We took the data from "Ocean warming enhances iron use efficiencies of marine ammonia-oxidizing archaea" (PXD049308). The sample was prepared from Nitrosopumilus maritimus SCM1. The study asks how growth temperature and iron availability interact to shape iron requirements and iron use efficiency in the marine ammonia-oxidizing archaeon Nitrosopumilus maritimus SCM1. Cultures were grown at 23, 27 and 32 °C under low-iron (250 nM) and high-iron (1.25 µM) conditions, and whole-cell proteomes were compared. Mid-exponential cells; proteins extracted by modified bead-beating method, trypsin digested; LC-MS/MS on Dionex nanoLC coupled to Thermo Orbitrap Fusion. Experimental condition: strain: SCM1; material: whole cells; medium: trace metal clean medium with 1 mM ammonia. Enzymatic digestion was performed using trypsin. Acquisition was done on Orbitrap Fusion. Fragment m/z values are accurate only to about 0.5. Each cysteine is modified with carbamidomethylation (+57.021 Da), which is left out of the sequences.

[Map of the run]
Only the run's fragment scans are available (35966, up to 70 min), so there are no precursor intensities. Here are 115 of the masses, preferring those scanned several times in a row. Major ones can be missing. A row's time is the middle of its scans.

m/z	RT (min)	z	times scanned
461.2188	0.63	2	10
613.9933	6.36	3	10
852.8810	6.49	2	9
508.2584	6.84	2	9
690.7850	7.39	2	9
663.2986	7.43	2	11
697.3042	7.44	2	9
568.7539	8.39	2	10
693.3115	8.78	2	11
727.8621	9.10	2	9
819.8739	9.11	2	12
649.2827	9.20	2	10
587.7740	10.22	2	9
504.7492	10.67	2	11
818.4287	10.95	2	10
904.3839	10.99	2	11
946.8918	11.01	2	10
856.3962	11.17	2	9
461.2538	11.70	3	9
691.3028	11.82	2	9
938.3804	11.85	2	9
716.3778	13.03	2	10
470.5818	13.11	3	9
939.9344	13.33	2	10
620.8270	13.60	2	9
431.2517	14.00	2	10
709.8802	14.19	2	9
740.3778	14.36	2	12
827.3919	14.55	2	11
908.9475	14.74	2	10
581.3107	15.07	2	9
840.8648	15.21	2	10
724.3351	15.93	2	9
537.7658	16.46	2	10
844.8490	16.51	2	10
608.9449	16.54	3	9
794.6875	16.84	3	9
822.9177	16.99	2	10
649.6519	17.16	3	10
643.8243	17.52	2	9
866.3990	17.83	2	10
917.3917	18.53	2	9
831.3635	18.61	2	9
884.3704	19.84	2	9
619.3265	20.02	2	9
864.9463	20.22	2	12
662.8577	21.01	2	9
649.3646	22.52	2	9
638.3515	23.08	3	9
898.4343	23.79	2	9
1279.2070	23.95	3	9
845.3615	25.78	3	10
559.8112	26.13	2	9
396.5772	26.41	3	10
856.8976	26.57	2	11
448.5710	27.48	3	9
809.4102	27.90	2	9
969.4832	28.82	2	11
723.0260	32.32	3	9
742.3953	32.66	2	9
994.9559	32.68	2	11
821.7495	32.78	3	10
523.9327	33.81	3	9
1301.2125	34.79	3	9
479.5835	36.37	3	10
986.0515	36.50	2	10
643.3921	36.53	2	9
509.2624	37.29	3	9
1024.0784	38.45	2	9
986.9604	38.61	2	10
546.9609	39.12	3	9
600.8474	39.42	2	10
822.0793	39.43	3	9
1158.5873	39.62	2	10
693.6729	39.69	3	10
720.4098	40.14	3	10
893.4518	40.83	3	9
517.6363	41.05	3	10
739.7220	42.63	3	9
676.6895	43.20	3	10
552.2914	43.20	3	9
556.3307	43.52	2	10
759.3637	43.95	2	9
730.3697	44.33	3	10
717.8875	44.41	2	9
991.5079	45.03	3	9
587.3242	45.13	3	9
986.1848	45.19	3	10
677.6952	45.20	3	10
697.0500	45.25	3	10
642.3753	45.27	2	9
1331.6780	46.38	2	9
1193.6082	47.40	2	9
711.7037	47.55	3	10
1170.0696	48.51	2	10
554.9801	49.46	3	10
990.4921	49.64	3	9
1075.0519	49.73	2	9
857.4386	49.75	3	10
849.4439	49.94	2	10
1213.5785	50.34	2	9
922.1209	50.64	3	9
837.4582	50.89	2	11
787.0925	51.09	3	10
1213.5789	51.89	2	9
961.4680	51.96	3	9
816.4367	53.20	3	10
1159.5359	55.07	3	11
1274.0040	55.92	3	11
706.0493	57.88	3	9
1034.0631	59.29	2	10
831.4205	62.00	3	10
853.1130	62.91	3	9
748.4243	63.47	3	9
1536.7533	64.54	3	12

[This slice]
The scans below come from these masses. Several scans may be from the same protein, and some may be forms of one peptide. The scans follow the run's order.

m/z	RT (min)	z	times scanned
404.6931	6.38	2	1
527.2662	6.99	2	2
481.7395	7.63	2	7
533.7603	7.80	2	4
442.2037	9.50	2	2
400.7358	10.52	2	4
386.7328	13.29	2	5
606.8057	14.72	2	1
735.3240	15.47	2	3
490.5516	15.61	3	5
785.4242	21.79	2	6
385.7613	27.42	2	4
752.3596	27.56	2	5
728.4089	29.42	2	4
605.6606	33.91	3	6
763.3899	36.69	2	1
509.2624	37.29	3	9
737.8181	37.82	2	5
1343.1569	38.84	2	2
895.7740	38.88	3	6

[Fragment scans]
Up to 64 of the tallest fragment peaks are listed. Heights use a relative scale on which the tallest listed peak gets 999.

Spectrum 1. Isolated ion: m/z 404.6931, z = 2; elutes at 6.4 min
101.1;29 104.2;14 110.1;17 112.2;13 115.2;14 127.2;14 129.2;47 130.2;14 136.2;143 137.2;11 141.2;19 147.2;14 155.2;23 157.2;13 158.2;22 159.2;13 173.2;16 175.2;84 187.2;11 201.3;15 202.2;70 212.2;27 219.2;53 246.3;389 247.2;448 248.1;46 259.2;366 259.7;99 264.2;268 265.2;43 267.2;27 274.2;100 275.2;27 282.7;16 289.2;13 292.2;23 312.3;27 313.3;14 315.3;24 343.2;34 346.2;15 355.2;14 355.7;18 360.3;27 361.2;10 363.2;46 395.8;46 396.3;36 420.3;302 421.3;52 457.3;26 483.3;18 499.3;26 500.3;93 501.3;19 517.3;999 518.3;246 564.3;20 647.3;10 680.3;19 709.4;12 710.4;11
Candidates:
- QYPGGMR | 0.99
Protein: DNA-directed RNA polymerase subunit beta (Nmar_0347, A9A459)
Ions assigned: 175.2 [y1], 363.2 [y3], 420.3 [y4], 517.3 [y5], 259.2 [y5(2+)], 292.2 [b2], 158.2 [y1-NH3], 499.3 [y5-H2O], 500.3 [y5-NH3], 274.2 [b2-H2O], 101.1 [a1], 264.2 [a2], 395.8 [precursor-H2O(2+)], 136.2 [imm. Y], 421.3 [y4 M+1], 501.3 [y5-NH3 M+1], 518.3 [y5 M+1]

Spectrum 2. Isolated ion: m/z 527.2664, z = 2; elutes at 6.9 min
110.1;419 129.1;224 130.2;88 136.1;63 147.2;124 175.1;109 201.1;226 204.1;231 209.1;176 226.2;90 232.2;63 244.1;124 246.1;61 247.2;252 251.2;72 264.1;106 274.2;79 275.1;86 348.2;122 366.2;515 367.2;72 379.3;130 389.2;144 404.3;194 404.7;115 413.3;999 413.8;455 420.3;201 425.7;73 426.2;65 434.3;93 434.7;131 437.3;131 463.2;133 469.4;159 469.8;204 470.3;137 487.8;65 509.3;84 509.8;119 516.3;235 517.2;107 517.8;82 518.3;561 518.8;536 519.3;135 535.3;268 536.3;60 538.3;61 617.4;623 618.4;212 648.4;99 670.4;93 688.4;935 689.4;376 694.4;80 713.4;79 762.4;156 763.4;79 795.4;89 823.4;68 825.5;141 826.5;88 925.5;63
Candidates:
- DLHATHFGR | 0.99
Protein: DNA-directed RNA polymerase subunit beta (Nmar_0347, A9A459)
Ions assigned: 175.1 [y1], 232.2 [y2], 379.3 [y3], 516.3 [y4], 617.4 [y5], 688.4 [y6], 825.5 [y7], 413.3 [y7(2+)], 469.8 [y8(2+)], 366.2 [b3], 437.3 [b4], 538.3 [b5], 670.4 [y6-H2O], 348.2 [b3-H2O], 201.1 [a2], 518.3 [precursor-H2O(2+)], 110.1 [imm. H], 367.2 [b3 M+1], 517.2 [y4 M+1], 618.4 [y5 M+1], 689.4 [y6 M+1], 826.5 [y7 M+1]

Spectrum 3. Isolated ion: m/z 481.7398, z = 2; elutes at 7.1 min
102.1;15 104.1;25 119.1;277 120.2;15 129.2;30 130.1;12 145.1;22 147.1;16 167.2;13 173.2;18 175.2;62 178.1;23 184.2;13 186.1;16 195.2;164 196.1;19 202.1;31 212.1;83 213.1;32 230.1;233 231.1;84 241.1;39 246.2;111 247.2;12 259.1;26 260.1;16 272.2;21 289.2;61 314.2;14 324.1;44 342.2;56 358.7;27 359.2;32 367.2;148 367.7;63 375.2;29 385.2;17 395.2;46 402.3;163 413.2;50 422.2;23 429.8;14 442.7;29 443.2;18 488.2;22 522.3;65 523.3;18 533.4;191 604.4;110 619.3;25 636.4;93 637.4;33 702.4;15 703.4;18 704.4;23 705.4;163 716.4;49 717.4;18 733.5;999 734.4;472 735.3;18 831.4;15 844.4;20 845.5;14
Candidates:
- TQPNFEAR | 0.99
Protein: DNA-directed RNA polymerase subunit beta (Nmar_0347, A9A459)
Ions assigned: 175.2 [y1], 246.2 [y2], 375.2 [y3], 522.3 [y4], 636.4 [y5], 733.5 [y6], 367.2 [y6(2+)], 230.1 [b2], 619.3 [y5-NH3], 716.4 [y6-NH3], 844.4 [y7-NH3], 212.1 [b2-H2O], 202.1 [a2], 523.3 [y4 M+1], 637.4 [y5 M+1], 734.4 [y6 M+1], 845.5 [y7-NH3 M+1]

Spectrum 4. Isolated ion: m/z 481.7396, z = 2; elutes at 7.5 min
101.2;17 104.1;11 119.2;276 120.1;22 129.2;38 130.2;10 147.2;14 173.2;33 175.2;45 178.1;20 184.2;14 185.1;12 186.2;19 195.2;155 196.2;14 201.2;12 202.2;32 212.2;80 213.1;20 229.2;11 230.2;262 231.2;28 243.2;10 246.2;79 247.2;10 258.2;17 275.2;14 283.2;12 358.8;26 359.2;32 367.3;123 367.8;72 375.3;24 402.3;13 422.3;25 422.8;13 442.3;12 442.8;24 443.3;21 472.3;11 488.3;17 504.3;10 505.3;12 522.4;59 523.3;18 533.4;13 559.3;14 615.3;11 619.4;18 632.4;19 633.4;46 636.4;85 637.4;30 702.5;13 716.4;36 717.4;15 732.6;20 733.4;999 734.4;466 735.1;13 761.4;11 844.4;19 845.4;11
The same precursor as scan 3 and at about the same time. The peaks in common include scan 3's b2, y1, y2, y3, y4, y5, y6 and y6(2+).
Candidates:
- TQPNFEAR | 0.99
Protein: DNA-directed RNA polymerase subunit beta (Nmar_0347, A9A459)
Ions assigned: 175.2 [y1], 246.2 [y2], 375.3 [y3], 522.4 [y4], 636.4 [y5], 733.4 [y6], 367.3 [y6(2+)], 230.2 [b2], 716.4 [y6-NH3], 422.3 [y7-H2O(2+)], 212.2 [b2-H2O], 202.2 [a2], 120.1 [imm. F], 523.3 [y4 M+1], 637.4 [y5 M+1], 734.4 [y6 M+1]

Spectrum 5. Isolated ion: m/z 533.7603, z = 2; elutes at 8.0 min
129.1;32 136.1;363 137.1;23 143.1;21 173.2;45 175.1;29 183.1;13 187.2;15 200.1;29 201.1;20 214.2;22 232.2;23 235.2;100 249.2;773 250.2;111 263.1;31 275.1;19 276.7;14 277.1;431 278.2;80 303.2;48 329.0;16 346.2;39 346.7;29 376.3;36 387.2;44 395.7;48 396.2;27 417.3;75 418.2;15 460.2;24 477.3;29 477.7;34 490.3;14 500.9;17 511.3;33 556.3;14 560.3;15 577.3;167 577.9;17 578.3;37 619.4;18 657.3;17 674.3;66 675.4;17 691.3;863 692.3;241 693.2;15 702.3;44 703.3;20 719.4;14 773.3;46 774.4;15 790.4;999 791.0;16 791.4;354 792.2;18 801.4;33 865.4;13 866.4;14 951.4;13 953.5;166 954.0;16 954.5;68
Candidates:
- LYVNCNAGR | 0.99
Protein: DNA-directed RNA polymerase subunit beta (Nmar_0347, A9A459)
Ions assigned: 175.1 [y1], 232.2 [y2], 303.2 [y3], 417.3 [y4], 577.3 [y5], 691.3 [y6], 346.2 [y6(2+)], 790.4 [y7], 395.7 [y7(2+)], 953.5 [y8], 477.3 [y8(2+)], 277.1 [b2], 376.3 [b3], 490.3 [b4], 214.2 [y2-H2O], 674.3 [y6-NH3], 773.3 [y7-NH3], 249.2 [a2], 136.1 [imm. Y], 418.2 [y4 M+1], 675.4 [y6-NH3 M+1], 692.3 [y6 M+1], 774.4 [y7-NH3 M+1]

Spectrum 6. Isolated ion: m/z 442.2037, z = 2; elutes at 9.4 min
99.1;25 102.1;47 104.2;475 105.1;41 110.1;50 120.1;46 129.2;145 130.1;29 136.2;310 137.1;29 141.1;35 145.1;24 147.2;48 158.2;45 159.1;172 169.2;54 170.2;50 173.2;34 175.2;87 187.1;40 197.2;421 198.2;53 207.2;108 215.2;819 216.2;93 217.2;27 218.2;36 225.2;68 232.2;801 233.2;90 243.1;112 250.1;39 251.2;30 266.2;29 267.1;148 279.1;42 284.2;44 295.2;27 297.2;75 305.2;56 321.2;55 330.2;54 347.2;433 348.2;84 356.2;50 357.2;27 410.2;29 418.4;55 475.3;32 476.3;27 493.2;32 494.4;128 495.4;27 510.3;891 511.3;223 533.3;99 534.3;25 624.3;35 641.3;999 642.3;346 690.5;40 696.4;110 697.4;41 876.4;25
Candidates:
- EIMYDGR | 0.99
Protein: DNA-directed RNA polymerase subunit beta (Nmar_0347, A9A459)
Ions assigned: 175.2 [y1], 232.2 [y2], 347.2 [y3], 510.3 [y4], 641.3 [y5], 321.2 [y5(2+)], 243.1 [b2], 158.2 [y1-NH3], 330.2 [y3-NH3], 493.2 [y4-NH3], 225.2 [b2-H2O], 356.2 [b3-H2O], 102.1 [a1], 215.2 [a2], 104.2 [imm. M], 136.2 [imm. Y], 511.3 [y4 M+1], 642.3 [y5 M+1]

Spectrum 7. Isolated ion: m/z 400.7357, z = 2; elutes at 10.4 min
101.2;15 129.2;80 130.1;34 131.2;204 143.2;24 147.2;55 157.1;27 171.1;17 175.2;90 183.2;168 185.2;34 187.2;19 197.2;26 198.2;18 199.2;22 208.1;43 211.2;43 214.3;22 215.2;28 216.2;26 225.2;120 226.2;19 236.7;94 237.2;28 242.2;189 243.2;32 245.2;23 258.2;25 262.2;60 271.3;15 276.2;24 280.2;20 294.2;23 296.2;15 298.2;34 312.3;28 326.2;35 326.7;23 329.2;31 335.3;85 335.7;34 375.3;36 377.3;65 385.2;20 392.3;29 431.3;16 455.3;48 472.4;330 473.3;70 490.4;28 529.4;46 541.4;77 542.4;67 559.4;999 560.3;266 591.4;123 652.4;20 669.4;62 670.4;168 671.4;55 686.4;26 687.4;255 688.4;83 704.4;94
Candidates:
- IQSPLSR | 0.99
Protein: DNA-directed RNA polymerase subunit beta (Nmar_0347, A9A459)
Ions assigned: 175.2 [y1], 262.2 [y2], 375.3 [y3], 472.4 [y4], 236.7 [y4(2+)], 559.4 [y5], 687.4 [y6], 242.2 [b2], 329.2 [b3], 157.1 [y1-H2O], 245.2 [y2-NH3], 455.3 [y4-NH3], 541.4 [y5-H2O], 669.4 [y6-H2O], 670.4 [y6-NH3], 335.3 [y6-H2O(2+)], 225.2 [b2-NH3], 312.3 [b3-NH3], 214.3 [a2], 473.3 [y4 M+1], 560.3 [y5 M+1], 671.4 [y6-NH3 M+1], 688.4 [y6 M+1]

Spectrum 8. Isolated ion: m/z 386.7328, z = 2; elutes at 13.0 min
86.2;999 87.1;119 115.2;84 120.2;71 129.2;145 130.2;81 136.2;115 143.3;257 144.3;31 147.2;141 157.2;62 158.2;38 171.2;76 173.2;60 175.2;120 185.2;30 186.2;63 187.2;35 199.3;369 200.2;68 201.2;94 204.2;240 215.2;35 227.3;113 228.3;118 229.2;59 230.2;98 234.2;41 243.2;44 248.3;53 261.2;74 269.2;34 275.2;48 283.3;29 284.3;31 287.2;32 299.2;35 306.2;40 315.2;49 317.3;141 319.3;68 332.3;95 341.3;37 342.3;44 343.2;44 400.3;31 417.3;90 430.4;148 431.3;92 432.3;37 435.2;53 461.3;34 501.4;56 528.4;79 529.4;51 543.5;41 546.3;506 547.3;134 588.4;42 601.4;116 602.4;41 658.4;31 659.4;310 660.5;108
Candidates:
- GGDILIGK | 0.99
Protein: DNA-directed RNA polymerase subunit beta (Nmar_0347, A9A459)
Ions assigned: 147.2 [y1], 204.2 [y2], 317.3 [y3], 430.4 [y4], 543.5 [y5], 658.4 [y6], 115.2 [b2], 230.2 [b3], 129.2 [y1-H2O], 186.2 [y2-H2O], 315.2 [a4], 86.2 [imm. L/I]

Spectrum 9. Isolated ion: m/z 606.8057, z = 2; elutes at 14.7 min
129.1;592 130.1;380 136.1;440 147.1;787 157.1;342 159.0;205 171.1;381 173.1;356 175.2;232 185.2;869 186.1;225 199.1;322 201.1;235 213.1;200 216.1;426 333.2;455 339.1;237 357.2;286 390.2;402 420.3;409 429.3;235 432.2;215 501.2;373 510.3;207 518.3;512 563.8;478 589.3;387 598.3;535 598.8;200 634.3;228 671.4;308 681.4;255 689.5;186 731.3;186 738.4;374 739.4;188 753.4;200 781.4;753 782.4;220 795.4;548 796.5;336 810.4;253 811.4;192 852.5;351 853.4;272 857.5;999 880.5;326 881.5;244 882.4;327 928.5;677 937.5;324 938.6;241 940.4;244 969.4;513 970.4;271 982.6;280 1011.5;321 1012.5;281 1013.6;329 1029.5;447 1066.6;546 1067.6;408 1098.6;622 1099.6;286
Candidates:
- RFDGSAFVGEK | 0.99
Protein: DNA-directed RNA polymerase subunit beta (Nmar_0347, A9A459)
Ions assigned: 147.1 [y1], 333.2 [y3], 432.2 [y4], 634.3 [b6], 781.4 [b7], 880.5 [b8], 937.5 [b9], 1066.6 [b10], 129.1 [a1 or y1-H2O], 782.4 [b7 M+1], 938.6 [b9 M+1], 1067.6 [b10 M+1]

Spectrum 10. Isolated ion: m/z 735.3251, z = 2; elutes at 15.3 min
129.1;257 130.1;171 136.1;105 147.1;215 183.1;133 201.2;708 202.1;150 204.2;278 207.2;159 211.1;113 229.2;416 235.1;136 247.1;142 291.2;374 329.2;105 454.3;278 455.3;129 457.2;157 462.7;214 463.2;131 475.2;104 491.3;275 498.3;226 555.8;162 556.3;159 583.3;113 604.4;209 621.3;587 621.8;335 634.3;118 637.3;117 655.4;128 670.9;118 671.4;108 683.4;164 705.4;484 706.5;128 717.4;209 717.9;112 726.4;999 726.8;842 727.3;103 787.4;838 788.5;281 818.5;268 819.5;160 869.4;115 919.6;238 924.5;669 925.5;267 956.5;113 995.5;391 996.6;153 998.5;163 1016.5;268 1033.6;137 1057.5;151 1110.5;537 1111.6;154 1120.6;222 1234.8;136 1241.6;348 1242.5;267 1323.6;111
Candidates:
- EVMDAHGFEYSGK | 0.99
Protein: DNA-directed RNA polymerase subunit beta (Nmar_0347, A9A459)
Ions assigned: 147.1 [y1], 204.2 [y2], 291.2 [y3], 454.3 [y4], 583.3 [y5], 787.4 [y7], 924.5 [y8], 462.7 [y8(2+)], 995.5 [y9], 498.3 [y9(2+)], 1110.5 [y10], 555.8 [y10(2+)], 1241.6 [y11], 621.3 [y11(2+)], 670.9 [y12(2+)], 229.2 [b2], 475.2 [b4], 683.4 [b6], 1016.5 [b9], 1323.6 [b12], 129.1 [y1-H2O], 211.1 [b2-H2O], 457.2 [b4-H2O], 869.4 [b8-H2O], 998.5 [b9-H2O], 201.2 [a2], 726.4 [precursor-H2O(2+)], 136.1 [imm. Y], 788.5 [y7 M+1], 925.5 [y8 M+1], 996.6 [y9 M+1], 1111.6 [y10 M+1], 1242.5 [y11 M+1]

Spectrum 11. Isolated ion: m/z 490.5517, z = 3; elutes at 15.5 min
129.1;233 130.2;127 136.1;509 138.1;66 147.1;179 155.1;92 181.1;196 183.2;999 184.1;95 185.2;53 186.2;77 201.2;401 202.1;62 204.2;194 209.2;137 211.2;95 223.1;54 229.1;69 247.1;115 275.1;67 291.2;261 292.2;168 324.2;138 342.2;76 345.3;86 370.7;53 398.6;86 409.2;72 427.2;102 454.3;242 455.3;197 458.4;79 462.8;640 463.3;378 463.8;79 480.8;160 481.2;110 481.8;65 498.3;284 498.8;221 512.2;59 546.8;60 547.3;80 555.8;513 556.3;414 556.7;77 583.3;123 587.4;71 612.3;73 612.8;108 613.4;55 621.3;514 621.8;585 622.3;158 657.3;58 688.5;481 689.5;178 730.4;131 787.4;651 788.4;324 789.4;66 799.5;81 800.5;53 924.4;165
Same neutral mass as scan 10, at another charge and at about the same time. The peaks in common include that scan's y4, y5, y7, y8, y8(2+), y9(2+), y10(2+) and y11(2+).
Candidates:
- EVMDAHGFEYSGK | 0.99
Protein: DNA-directed RNA polymerase subunit beta (Nmar_0347, A9A459)
Ions assigned: 147.1 [y1], 204.2 [y2], 291.2 [y3], 454.3 [y4], 583.3 [y5], 730.4 [y6], 787.4 [y7], 924.4 [y8], 462.8 [y8(2+)], 498.3 [y9(2+)], 555.8 [y10(2+)], 621.3 [y11(2+)], 229.1 [b2], 370.7 [b7(2+)], 129.1 [y1-H2O], 186.2 [y2-H2O], 546.8 [y10-H2O(2+)], 612.3 [y11-H2O(2+)], 211.2 [b2-H2O], 201.2 [a2], 136.1 [imm. Y], 788.4 [y7 M+1]

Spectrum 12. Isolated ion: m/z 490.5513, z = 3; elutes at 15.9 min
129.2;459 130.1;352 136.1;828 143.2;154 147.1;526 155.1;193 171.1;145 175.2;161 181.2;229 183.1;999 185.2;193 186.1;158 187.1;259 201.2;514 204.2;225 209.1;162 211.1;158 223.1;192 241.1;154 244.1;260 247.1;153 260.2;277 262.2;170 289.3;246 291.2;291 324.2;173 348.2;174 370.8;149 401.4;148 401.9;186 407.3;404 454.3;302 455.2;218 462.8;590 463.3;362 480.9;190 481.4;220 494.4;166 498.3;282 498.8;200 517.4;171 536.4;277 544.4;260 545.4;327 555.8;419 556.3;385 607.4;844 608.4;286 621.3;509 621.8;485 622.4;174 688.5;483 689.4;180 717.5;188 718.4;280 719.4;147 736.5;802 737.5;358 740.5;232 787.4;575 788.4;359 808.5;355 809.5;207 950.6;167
The same precursor as scan 11 and at about the same time. Recurring here: that scan's y2, y3, y4, y7, y8(2+), y9(2+), y10(2+) and y11(2+).
Candidates:
- EVMDAHGFEYSGK | 0.99
Protein: DNA-directed RNA polymerase subunit beta (Nmar_0347, A9A459)
Ions assigned: 147.1 [y1], 204.2 [y2], 291.2 [y3], 454.3 [y4], 787.4 [y7], 462.8 [y8(2+)], 498.3 [y9(2+)], 555.8 [y10(2+)], 621.3 [y11(2+)], 740.5 [b7], 370.8 [b7(2+)], 129.2 [y1-H2O], 187.1 [y2-NH3], 211.1 [b2-H2O], 201.2 [a2], 136.1 [imm. Y], 788.4 [y7 M+1]

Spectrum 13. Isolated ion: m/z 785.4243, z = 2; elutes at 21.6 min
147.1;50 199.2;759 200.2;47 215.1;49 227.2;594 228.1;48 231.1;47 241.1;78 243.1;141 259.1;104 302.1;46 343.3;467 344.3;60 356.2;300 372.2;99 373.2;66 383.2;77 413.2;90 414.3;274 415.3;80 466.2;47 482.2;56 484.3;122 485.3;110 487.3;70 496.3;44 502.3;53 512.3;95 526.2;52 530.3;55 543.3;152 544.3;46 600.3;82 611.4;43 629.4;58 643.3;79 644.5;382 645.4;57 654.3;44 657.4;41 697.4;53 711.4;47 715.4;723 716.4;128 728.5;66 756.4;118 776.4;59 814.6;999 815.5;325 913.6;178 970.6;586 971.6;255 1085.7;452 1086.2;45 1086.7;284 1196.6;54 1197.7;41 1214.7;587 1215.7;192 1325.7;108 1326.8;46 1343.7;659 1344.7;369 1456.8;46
Candidates:
- LLEEDGVVATEAPVK | 0.99
Protein: DNA-directed RNA polymerase subunit beta (Nmar_0347, A9A459)
Ions assigned: 147.1 [y1], 343.3 [y3], 414.3 [y4], 543.3 [y5], 644.5 [y6], 715.4 [y7], 814.6 [y8], 913.6 [y9], 970.6 [y10], 1085.7 [y11], 1214.7 [y12], 1343.7 [y13], 1456.8 [y14], 227.2 [b2], 356.2 [b3], 485.3 [b4], 600.3 [b5], 657.4 [b6], 756.4 [b7], 526.2 [y5-NH3], 697.4 [y7-H2O], 1196.6 [y12-H2O], 1325.7 [y13-H2O], 199.2 [a2], 629.4 [a6], 728.5 [a7], 776.4 [precursor-H2O(2+)], 415.3 [y4 M+1], 544.3 [y5 M+1], 645.4 [y6 M+1], 716.4 [y7 M+1], 815.5 [y8 M+1], 971.6 [y10 M+1], 1215.7 [y12 M+1], 1344.7 [y13 M+1]

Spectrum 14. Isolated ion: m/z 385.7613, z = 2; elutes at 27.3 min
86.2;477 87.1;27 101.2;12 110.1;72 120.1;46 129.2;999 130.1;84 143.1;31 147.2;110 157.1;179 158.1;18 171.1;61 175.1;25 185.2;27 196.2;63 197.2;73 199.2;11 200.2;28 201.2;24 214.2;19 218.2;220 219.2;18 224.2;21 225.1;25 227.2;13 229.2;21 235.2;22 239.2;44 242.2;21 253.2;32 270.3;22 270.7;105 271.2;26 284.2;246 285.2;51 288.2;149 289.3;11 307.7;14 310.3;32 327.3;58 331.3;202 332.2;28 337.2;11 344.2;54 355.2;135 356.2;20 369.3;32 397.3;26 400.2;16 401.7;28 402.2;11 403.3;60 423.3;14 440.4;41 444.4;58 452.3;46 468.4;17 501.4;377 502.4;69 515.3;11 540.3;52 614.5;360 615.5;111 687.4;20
Candidates:
- GVLGILAK | 0.99
Protein: DNA-directed RNA polymerase subunit beta (Nmar_0347, A9A459)
Ions assigned: 147.2 [y1], 218.2 [y2], 331.3 [y3], 444.4 [y4], 501.4 [y5], 614.5 [y6], 157.1 [b2], 270.3 [b3], 327.3 [b4], 440.4 [b5], 200.2 [y2-H2O], 129.2 [a2], 242.2 [a3], 86.2 [imm. L/I], 502.4 [y5 M+1], 615.5 [y6 M+1]

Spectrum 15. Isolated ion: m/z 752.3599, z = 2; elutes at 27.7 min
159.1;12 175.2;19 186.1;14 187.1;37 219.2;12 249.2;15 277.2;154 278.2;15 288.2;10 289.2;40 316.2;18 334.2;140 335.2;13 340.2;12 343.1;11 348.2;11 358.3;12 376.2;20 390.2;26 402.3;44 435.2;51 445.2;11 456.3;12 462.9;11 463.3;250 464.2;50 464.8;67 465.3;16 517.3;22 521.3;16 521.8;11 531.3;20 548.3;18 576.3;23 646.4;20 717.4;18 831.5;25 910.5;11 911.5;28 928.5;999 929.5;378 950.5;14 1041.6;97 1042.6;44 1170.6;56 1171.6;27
Candidates:
- DAFEIPNAEDNIR | 0.99
Protein: DNA-directed RNA polymerase subunit beta (Nmar_0347, A9A459)
Ions assigned: 175.2 [y1], 288.2 [y2], 402.3 [y3], 517.3 [y4], 646.4 [y5], 831.5 [y7], 928.5 [y8], 464.8 [y8(2+)], 1041.6 [y9], 1170.6 [y10], 187.1 [b2], 334.2 [b3], 463.3 [b4], 576.3 [b5], 911.5 [y8-NH3], 435.2 [a4], 464.2 [b4 M+1], 929.5 [y8 M+1], 1042.6 [y9 M+1], 1171.6 [y10 M+1]

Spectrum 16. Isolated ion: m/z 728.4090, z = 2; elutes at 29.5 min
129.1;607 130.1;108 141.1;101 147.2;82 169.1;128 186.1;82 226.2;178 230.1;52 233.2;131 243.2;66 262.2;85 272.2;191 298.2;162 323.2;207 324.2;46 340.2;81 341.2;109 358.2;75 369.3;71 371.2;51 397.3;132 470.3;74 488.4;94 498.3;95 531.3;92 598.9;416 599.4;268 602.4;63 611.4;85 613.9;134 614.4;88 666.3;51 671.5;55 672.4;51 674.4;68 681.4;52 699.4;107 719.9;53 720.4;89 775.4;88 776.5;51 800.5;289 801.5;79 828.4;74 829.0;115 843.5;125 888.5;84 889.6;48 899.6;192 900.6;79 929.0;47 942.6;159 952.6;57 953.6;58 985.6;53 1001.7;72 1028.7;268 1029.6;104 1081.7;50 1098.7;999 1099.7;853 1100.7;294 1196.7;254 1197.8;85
Candidates:
- DNKPLLTADLLDK | 0.99
Protein: DNA-directed RNA polymerase subunit beta (Nmar_0347, A9A459)
Ions assigned: 147.2 [y1], 262.2 [y2], 488.4 [y4], 674.4 [y6], 775.4 [y7], 888.5 [y8], 1001.7 [y9], 1098.7 [y10], 613.9 [y11(2+)], 230.1 [b2], 681.4 [b6], 129.1 [y1-H2O], 470.3 [y4-H2O], 340.2 [b3-H2O], 341.2 [b3-NH3], 776.5 [y7 M+1], 889.6 [y8 M+1], 1099.7 [y10 M+1]

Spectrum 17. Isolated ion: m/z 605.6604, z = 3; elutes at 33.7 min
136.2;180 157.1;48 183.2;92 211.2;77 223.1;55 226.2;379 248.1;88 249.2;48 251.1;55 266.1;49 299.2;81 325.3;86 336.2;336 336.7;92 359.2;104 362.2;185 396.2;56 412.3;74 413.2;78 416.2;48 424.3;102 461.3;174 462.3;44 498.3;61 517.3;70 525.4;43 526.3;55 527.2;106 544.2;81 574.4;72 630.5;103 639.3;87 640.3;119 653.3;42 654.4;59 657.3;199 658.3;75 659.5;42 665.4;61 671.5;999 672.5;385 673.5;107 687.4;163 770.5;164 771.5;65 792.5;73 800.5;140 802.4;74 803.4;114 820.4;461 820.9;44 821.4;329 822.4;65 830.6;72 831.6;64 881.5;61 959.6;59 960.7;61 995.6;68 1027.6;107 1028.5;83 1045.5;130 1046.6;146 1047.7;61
Candidates:
- QHFMLYPQVPIVNTK | 0.99
Protein: DNA-directed RNA polymerase subunit beta (Nmar_0347, A9A459)
Ions assigned: 362.2 [y3], 461.3 [y4], 574.4 [y5], 671.5 [y6], 336.2 [y6(2+)], 770.5 [y7], 995.6 [y9], 498.3 [y9(2+)], 266.1 [b2], 413.2 [b3], 544.2 [b4], 657.3 [b5], 820.4 [b6], 1045.5 [b8], 653.3 [y6-H2O], 654.4 [y6-NH3], 881.5 [y8-NH3], 396.2 [b3-NH3], 526.3 [b4-H2O], 527.2 [b4-NH3], 639.3 [b5-H2O], 640.3 [b5-NH3], 802.4 [b6-H2O], 803.4 [b6-NH3], 1027.6 [b8-H2O], 792.5 [a6], 248.1 [y2 or b2-H2O], 136.2 [imm. Y], 462.3 [y4 M+1], 658.3 [b5 M+1], 672.5 [y6 M+1], 771.5 [y7 M+1], 1028.5 [b8-H2O M+1]

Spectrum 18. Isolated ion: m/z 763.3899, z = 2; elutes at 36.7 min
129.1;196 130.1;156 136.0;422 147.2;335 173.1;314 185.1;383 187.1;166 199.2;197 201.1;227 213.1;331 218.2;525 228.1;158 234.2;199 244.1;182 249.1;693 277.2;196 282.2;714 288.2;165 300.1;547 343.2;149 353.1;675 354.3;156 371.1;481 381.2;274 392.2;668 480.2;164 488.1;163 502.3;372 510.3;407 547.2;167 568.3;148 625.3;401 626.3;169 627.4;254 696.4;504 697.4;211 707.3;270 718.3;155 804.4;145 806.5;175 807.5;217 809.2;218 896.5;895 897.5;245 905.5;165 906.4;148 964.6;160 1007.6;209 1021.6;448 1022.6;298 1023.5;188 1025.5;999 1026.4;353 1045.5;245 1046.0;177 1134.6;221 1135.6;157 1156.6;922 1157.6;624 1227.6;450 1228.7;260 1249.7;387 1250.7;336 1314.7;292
Candidates:
- LYDLGTVHFFDAK | 0.99
Protein: DNA-directed RNA polymerase subunit beta (Nmar_0347, A9A459)
Ions assigned: 147.2 [y1], 218.2 [y2], 480.2 [y4], 627.4 [y5], 964.6 [y8], 1021.6 [y9], 1134.6 [y10], 1249.7 [y11], 625.3 [y11(2+)], 277.2 [b2], 392.2 [b3], 129.1 [y1-H2O], 201.1 [y2-NH3], 249.1 [a2], 136.0 [imm. Y], 1022.6 [y9 M+1], 1135.6 [y10 M+1], 1250.7 [y11 M+1]

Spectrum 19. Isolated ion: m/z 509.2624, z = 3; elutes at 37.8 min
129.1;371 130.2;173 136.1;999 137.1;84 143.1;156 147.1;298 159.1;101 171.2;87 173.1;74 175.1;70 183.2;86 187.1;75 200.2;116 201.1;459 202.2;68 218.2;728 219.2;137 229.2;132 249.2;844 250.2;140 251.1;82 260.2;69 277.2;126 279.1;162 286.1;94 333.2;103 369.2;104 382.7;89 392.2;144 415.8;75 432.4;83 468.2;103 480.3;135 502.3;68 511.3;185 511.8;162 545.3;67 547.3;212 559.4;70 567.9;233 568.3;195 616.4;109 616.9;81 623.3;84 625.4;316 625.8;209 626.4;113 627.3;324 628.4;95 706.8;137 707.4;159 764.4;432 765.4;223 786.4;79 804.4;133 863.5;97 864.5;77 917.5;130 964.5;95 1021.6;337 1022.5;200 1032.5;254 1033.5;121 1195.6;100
The same neutral mass as scan 18, in a different charge state. Shared peaks include that scan's b3, y1, y2, y4, y5, y8, y9 and y11(2+).
Candidates:
- LYDLGTVHFFDAK | 0.99
Protein: DNA-directed RNA polymerase subunit beta (Nmar_0347, A9A459)
Ions assigned: 147.1 [y1], 218.2 [y2], 333.2 [y3], 480.3 [y4], 627.3 [y5], 764.4 [y6], 382.7 [y6(2+)], 863.5 [y7], 432.4 [y7(2+)], 964.5 [y8], 1021.6 [y9], 511.3 [y9(2+)], 567.9 [y10(2+)], 625.4 [y11(2+)], 706.8 [y12(2+)], 277.2 [b2], 392.2 [b3], 129.1 [y1-H2O], 200.2 [y2-H2O], 201.1 [y2-NH3], 502.3 [y9-H2O(2+)], 616.4 [y11-H2O(2+)], 260.2 [b2-NH3], 545.3 [b5-NH3], 249.2 [a2], 136.1 [imm. Y], 628.4 [y5 M+1], 765.4 [y6 M+1], 1022.5 [y9 M+1]

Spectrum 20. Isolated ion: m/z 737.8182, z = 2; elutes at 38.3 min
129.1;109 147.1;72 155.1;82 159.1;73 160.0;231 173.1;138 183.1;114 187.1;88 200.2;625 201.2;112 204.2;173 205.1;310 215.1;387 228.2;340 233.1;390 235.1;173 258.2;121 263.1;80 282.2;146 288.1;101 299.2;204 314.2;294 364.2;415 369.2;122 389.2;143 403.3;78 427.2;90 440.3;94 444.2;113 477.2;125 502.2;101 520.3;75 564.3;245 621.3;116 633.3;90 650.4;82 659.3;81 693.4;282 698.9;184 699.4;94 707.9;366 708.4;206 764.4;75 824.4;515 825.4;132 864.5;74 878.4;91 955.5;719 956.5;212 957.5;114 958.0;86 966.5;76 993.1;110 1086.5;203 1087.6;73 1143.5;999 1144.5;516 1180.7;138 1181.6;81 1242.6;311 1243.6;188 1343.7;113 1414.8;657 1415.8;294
Candidates:
- MTVGMMMESICGK | 0.99
Protein: DNA-directed RNA polymerase subunit beta (Nmar_0347, A9A459)
Ions assigned: 147.1 [y1], 204.2 [y2], 364.2 [y3], 477.2 [y4], 564.3 [y5], 693.4 [y6], 824.4 [y7], 955.5 [y8], 1086.5 [y9], 1143.5 [y10], 1242.6 [y11], 1343.7 [y12], 233.1 [b2], 389.2 [b4], 520.3 [b5], 129.1 [y1-H2O], 187.1 [y2-NH3], 215.1 [b2-H2O], 314.2 [b3-H2O], 502.2 [b5-H2O], 633.3 [b6-H2O], 764.4 [b7-H2O], 205.1 [a2], 825.4 [y7 M+1], 956.5 [y8 M+1], 1087.6 [y9 M+1], 1144.5 [y10 M+1], 1243.6 [y11 M+1]

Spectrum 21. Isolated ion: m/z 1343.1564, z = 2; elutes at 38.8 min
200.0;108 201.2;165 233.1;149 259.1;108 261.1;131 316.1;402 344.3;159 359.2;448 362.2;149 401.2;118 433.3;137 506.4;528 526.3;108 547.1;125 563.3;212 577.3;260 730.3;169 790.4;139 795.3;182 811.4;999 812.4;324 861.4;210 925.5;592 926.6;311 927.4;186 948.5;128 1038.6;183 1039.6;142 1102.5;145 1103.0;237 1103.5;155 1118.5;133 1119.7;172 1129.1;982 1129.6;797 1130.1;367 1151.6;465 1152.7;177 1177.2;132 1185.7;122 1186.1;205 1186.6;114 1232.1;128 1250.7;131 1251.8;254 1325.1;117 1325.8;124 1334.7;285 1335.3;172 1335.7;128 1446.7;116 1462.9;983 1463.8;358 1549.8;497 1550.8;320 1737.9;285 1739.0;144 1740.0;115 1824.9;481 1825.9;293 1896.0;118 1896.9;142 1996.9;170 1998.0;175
Candidates:
- AEDLPYTASGMSPDVLINPHAFPSR | 0.99
Protein: DNA-directed RNA polymerase subunit beta (Nmar_0347, A9A459)
Ions assigned: 359.2 [y3], 506.4 [y4], 577.3 [y5], 811.4 [y7], 925.5 [y8], 1038.6 [y9], 1151.6 [y10], 1250.7 [y11], 1462.9 [y13], 1549.8 [y14], 1737.9 [y16], 1824.9 [y17], 1896.0 [y18], 1996.9 [y19], 1129.1 [y21(2+)], 1185.7 [y22(2+)], 201.2 [b2], 316.1 [b3], 526.3 [b5], 790.4 [b7], 861.4 [b8], 1118.5 [b11-H2O], 401.2 [a4], 948.5 [b9 or y18(2+)], 812.4 [y7 M+1], 926.6 [y8 M+1], 1039.6 [y9 M+1], 1152.7 [y10 M+1], 1463.8 [y13 M+1], 1550.8 [y14 M+1], 1739.0 [y16 M+1], 1825.9 [y17 M+1], 1896.9 [y18 M+1], 1998.0 [y19 M+1]

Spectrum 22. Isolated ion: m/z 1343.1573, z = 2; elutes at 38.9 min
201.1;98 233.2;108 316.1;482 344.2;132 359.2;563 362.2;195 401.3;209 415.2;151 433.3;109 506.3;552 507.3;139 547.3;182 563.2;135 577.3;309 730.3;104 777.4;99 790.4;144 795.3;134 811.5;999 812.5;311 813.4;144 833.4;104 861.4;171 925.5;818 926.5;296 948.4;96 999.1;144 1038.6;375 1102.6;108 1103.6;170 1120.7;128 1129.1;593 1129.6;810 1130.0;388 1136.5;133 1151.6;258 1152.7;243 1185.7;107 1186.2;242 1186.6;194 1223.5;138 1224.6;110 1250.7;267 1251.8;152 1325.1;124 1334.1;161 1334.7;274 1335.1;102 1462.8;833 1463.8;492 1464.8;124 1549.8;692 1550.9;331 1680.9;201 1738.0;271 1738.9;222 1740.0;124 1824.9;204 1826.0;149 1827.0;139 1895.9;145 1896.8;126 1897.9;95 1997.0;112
The same precursor as scan 21 and at about the same time. The peaks in common include that scan's y13, y14, y16, y17, y18, y19, y21(2+) and y22(2+).
Candidates:
- AEDLPYTASGMSPDVLINPHAFPSR | 0.99
Protein: DNA-directed RNA polymerase subunit beta (Nmar_0347, A9A459)
Ions assigned: 359.2 [y3], 506.3 [y4], 577.3 [y5], 811.5 [y7], 925.5 [y8], 1038.6 [y9], 1151.6 [y10], 1250.7 [y11], 1462.8 [y13], 1549.8 [y14], 1680.9 [y15], 1738.0 [y16], 1824.9 [y17], 1895.9 [y18], 1997.0 [y19], 999.1 [y19(2+)], 1129.1 [y21(2+)], 1185.7 [y22(2+)], 201.1 [b2], 316.1 [b3], 790.4 [b7], 861.4 [b8], 948.4 [b9], 1136.5 [b11], 1223.5 [b12], 401.3 [a4], 833.4 [a8], 1334.1 [precursor-H2O(2+)], 507.3 [y4 M+1], 812.5 [y7 M+1], 926.5 [y8 M+1], 1224.6 [b12 M+1], 1251.8 [y11 M+1], 1463.8 [y13 M+1], 1550.9 [y14 M+1], 1738.9 [y16 M+1], 1826.0 [y17 M+1], 1896.8 [y18 M+1]

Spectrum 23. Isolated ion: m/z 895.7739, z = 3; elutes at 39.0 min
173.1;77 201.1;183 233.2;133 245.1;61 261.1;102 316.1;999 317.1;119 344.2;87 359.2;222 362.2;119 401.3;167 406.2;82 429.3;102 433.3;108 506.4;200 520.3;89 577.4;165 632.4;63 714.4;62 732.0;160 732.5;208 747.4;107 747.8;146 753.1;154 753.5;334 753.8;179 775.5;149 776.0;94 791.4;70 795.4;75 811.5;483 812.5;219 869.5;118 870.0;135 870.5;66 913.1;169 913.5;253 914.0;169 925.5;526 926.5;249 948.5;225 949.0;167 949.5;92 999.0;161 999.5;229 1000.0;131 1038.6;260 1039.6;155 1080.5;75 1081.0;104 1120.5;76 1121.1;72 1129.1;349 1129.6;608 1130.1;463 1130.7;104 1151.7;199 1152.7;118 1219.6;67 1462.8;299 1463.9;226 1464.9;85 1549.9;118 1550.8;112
The same neutral mass as scan 22, in a different charge state and at about the same time. The peaks in common include scan 22's y7, y8, y9, y10, y13, y14, y19(2+) and y21(2+).
Candidates:
- AEDLPYTASGMSPDVLINPHAFPSR | 0.99
Protein: DNA-directed RNA polymerase subunit beta (Nmar_0347, A9A459)
Ions assigned: 359.2 [y3], 506.4 [y4], 577.4 [y5], 714.4 [y6], 811.5 [y7], 406.2 [y7(2+)], 925.5 [y8], 1038.6 [y9], 1151.7 [y10], 1462.8 [y13], 732.0 [y13(2+)], 1549.9 [y14], 775.5 [y14(2+)], 869.5 [y16(2+)], 913.1 [y17(2+)], 999.0 [y19(2+)], 1080.5 [y20(2+)], 1129.1 [y21(2+)], 753.5 [y21(3+)], 201.1 [b2], 316.1 [b3], 429.3 [b4], 245.1 [y2-NH3], 173.1 [a2], 401.3 [a4], 948.5 [b9 or y18(2+)], 812.5 [y7 M+1], 926.5 [y8 M+1], 1039.6 [y9 M+1], 1152.7 [y10 M+1], 1463.9 [y13 M+1], 1550.8 [y14 M+1]

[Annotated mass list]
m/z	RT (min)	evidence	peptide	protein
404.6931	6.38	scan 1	QYPGGMR	DNA-directed RNA polymerase subunit beta (A9A459)
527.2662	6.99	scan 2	DLHATHFGR	DNA-directed RNA polymerase subunit beta (A9A459)
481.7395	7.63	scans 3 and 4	TQPNFEAR	DNA-directed RNA polymerase subunit beta (A9A459)
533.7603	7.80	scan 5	LYVNCNAGR	DNA-directed RNA polymerase subunit beta (A9A459)
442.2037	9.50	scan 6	EIMYDGR	DNA-directed RNA polymerase subunit beta (A9A459)
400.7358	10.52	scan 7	IQSPLSR	DNA-directed RNA polymerase subunit beta (A9A459)
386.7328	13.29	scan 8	GGDILIGK	DNA-directed RNA polymerase subunit beta (A9A459)
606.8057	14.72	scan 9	RFDGSAFVGEK	DNA-directed RNA polymerase subunit beta (A9A459)
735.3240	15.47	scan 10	EVMDAHGFEYSGK	DNA-directed RNA polymerase subunit beta (A9A459)
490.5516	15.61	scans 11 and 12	EVMDAHGFEYSGK	DNA-directed RNA polymerase subunit beta (A9A459)
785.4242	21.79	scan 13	LLEEDGVVATEAPVK	DNA-directed RNA polymerase subunit beta (A9A459)
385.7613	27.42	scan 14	GVLGILAK	DNA-directed RNA polymerase subunit beta (A9A459)
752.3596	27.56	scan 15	DAFEIPNAEDNIR	DNA-directed RNA polymerase subunit beta (A9A459)
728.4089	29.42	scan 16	DNKPLLTADLLDK	DNA-directed RNA polymerase subunit beta (A9A459)
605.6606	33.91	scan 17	QHFMLYPQVPIVNTK	DNA-directed RNA polymerase subunit beta (A9A459)
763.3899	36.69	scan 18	LYDLGTVHFFDAK	DNA-directed RNA polymerase subunit beta (A9A459)
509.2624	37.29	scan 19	LYDLGTVHFFDAK	DNA-directed RNA polymerase subunit beta (A9A459)
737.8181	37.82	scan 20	MTVGMMMESICGK	DNA-directed RNA polymerase subunit beta (A9A459)
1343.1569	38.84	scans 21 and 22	AEDLPYTASGMSPDVLINPHAFPSR	DNA-directed RNA polymerase subunit beta (A9A459)
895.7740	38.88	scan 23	AEDLPYTASGMSPDVLINPHAFPSR	DNA-directed RNA polymerase subunit beta (A9A459)

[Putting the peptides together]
- Scans 1, 2, 3, 4, 5, 6, 7, 8, 9, 10, 11, 12, 13, 14, 15, 16, 17, 18, 19, 20, 21, 22 and 23: 17 peptides of DNA-directed RNA polymerase subunit beta (Nmar_0347, A9A459). These scans cover residues 429-452, 489-501, 560-568, 578-590, 685-699, 757-776, 786-808, 882-927, 935-945 and 951-970 of its 1115 residues.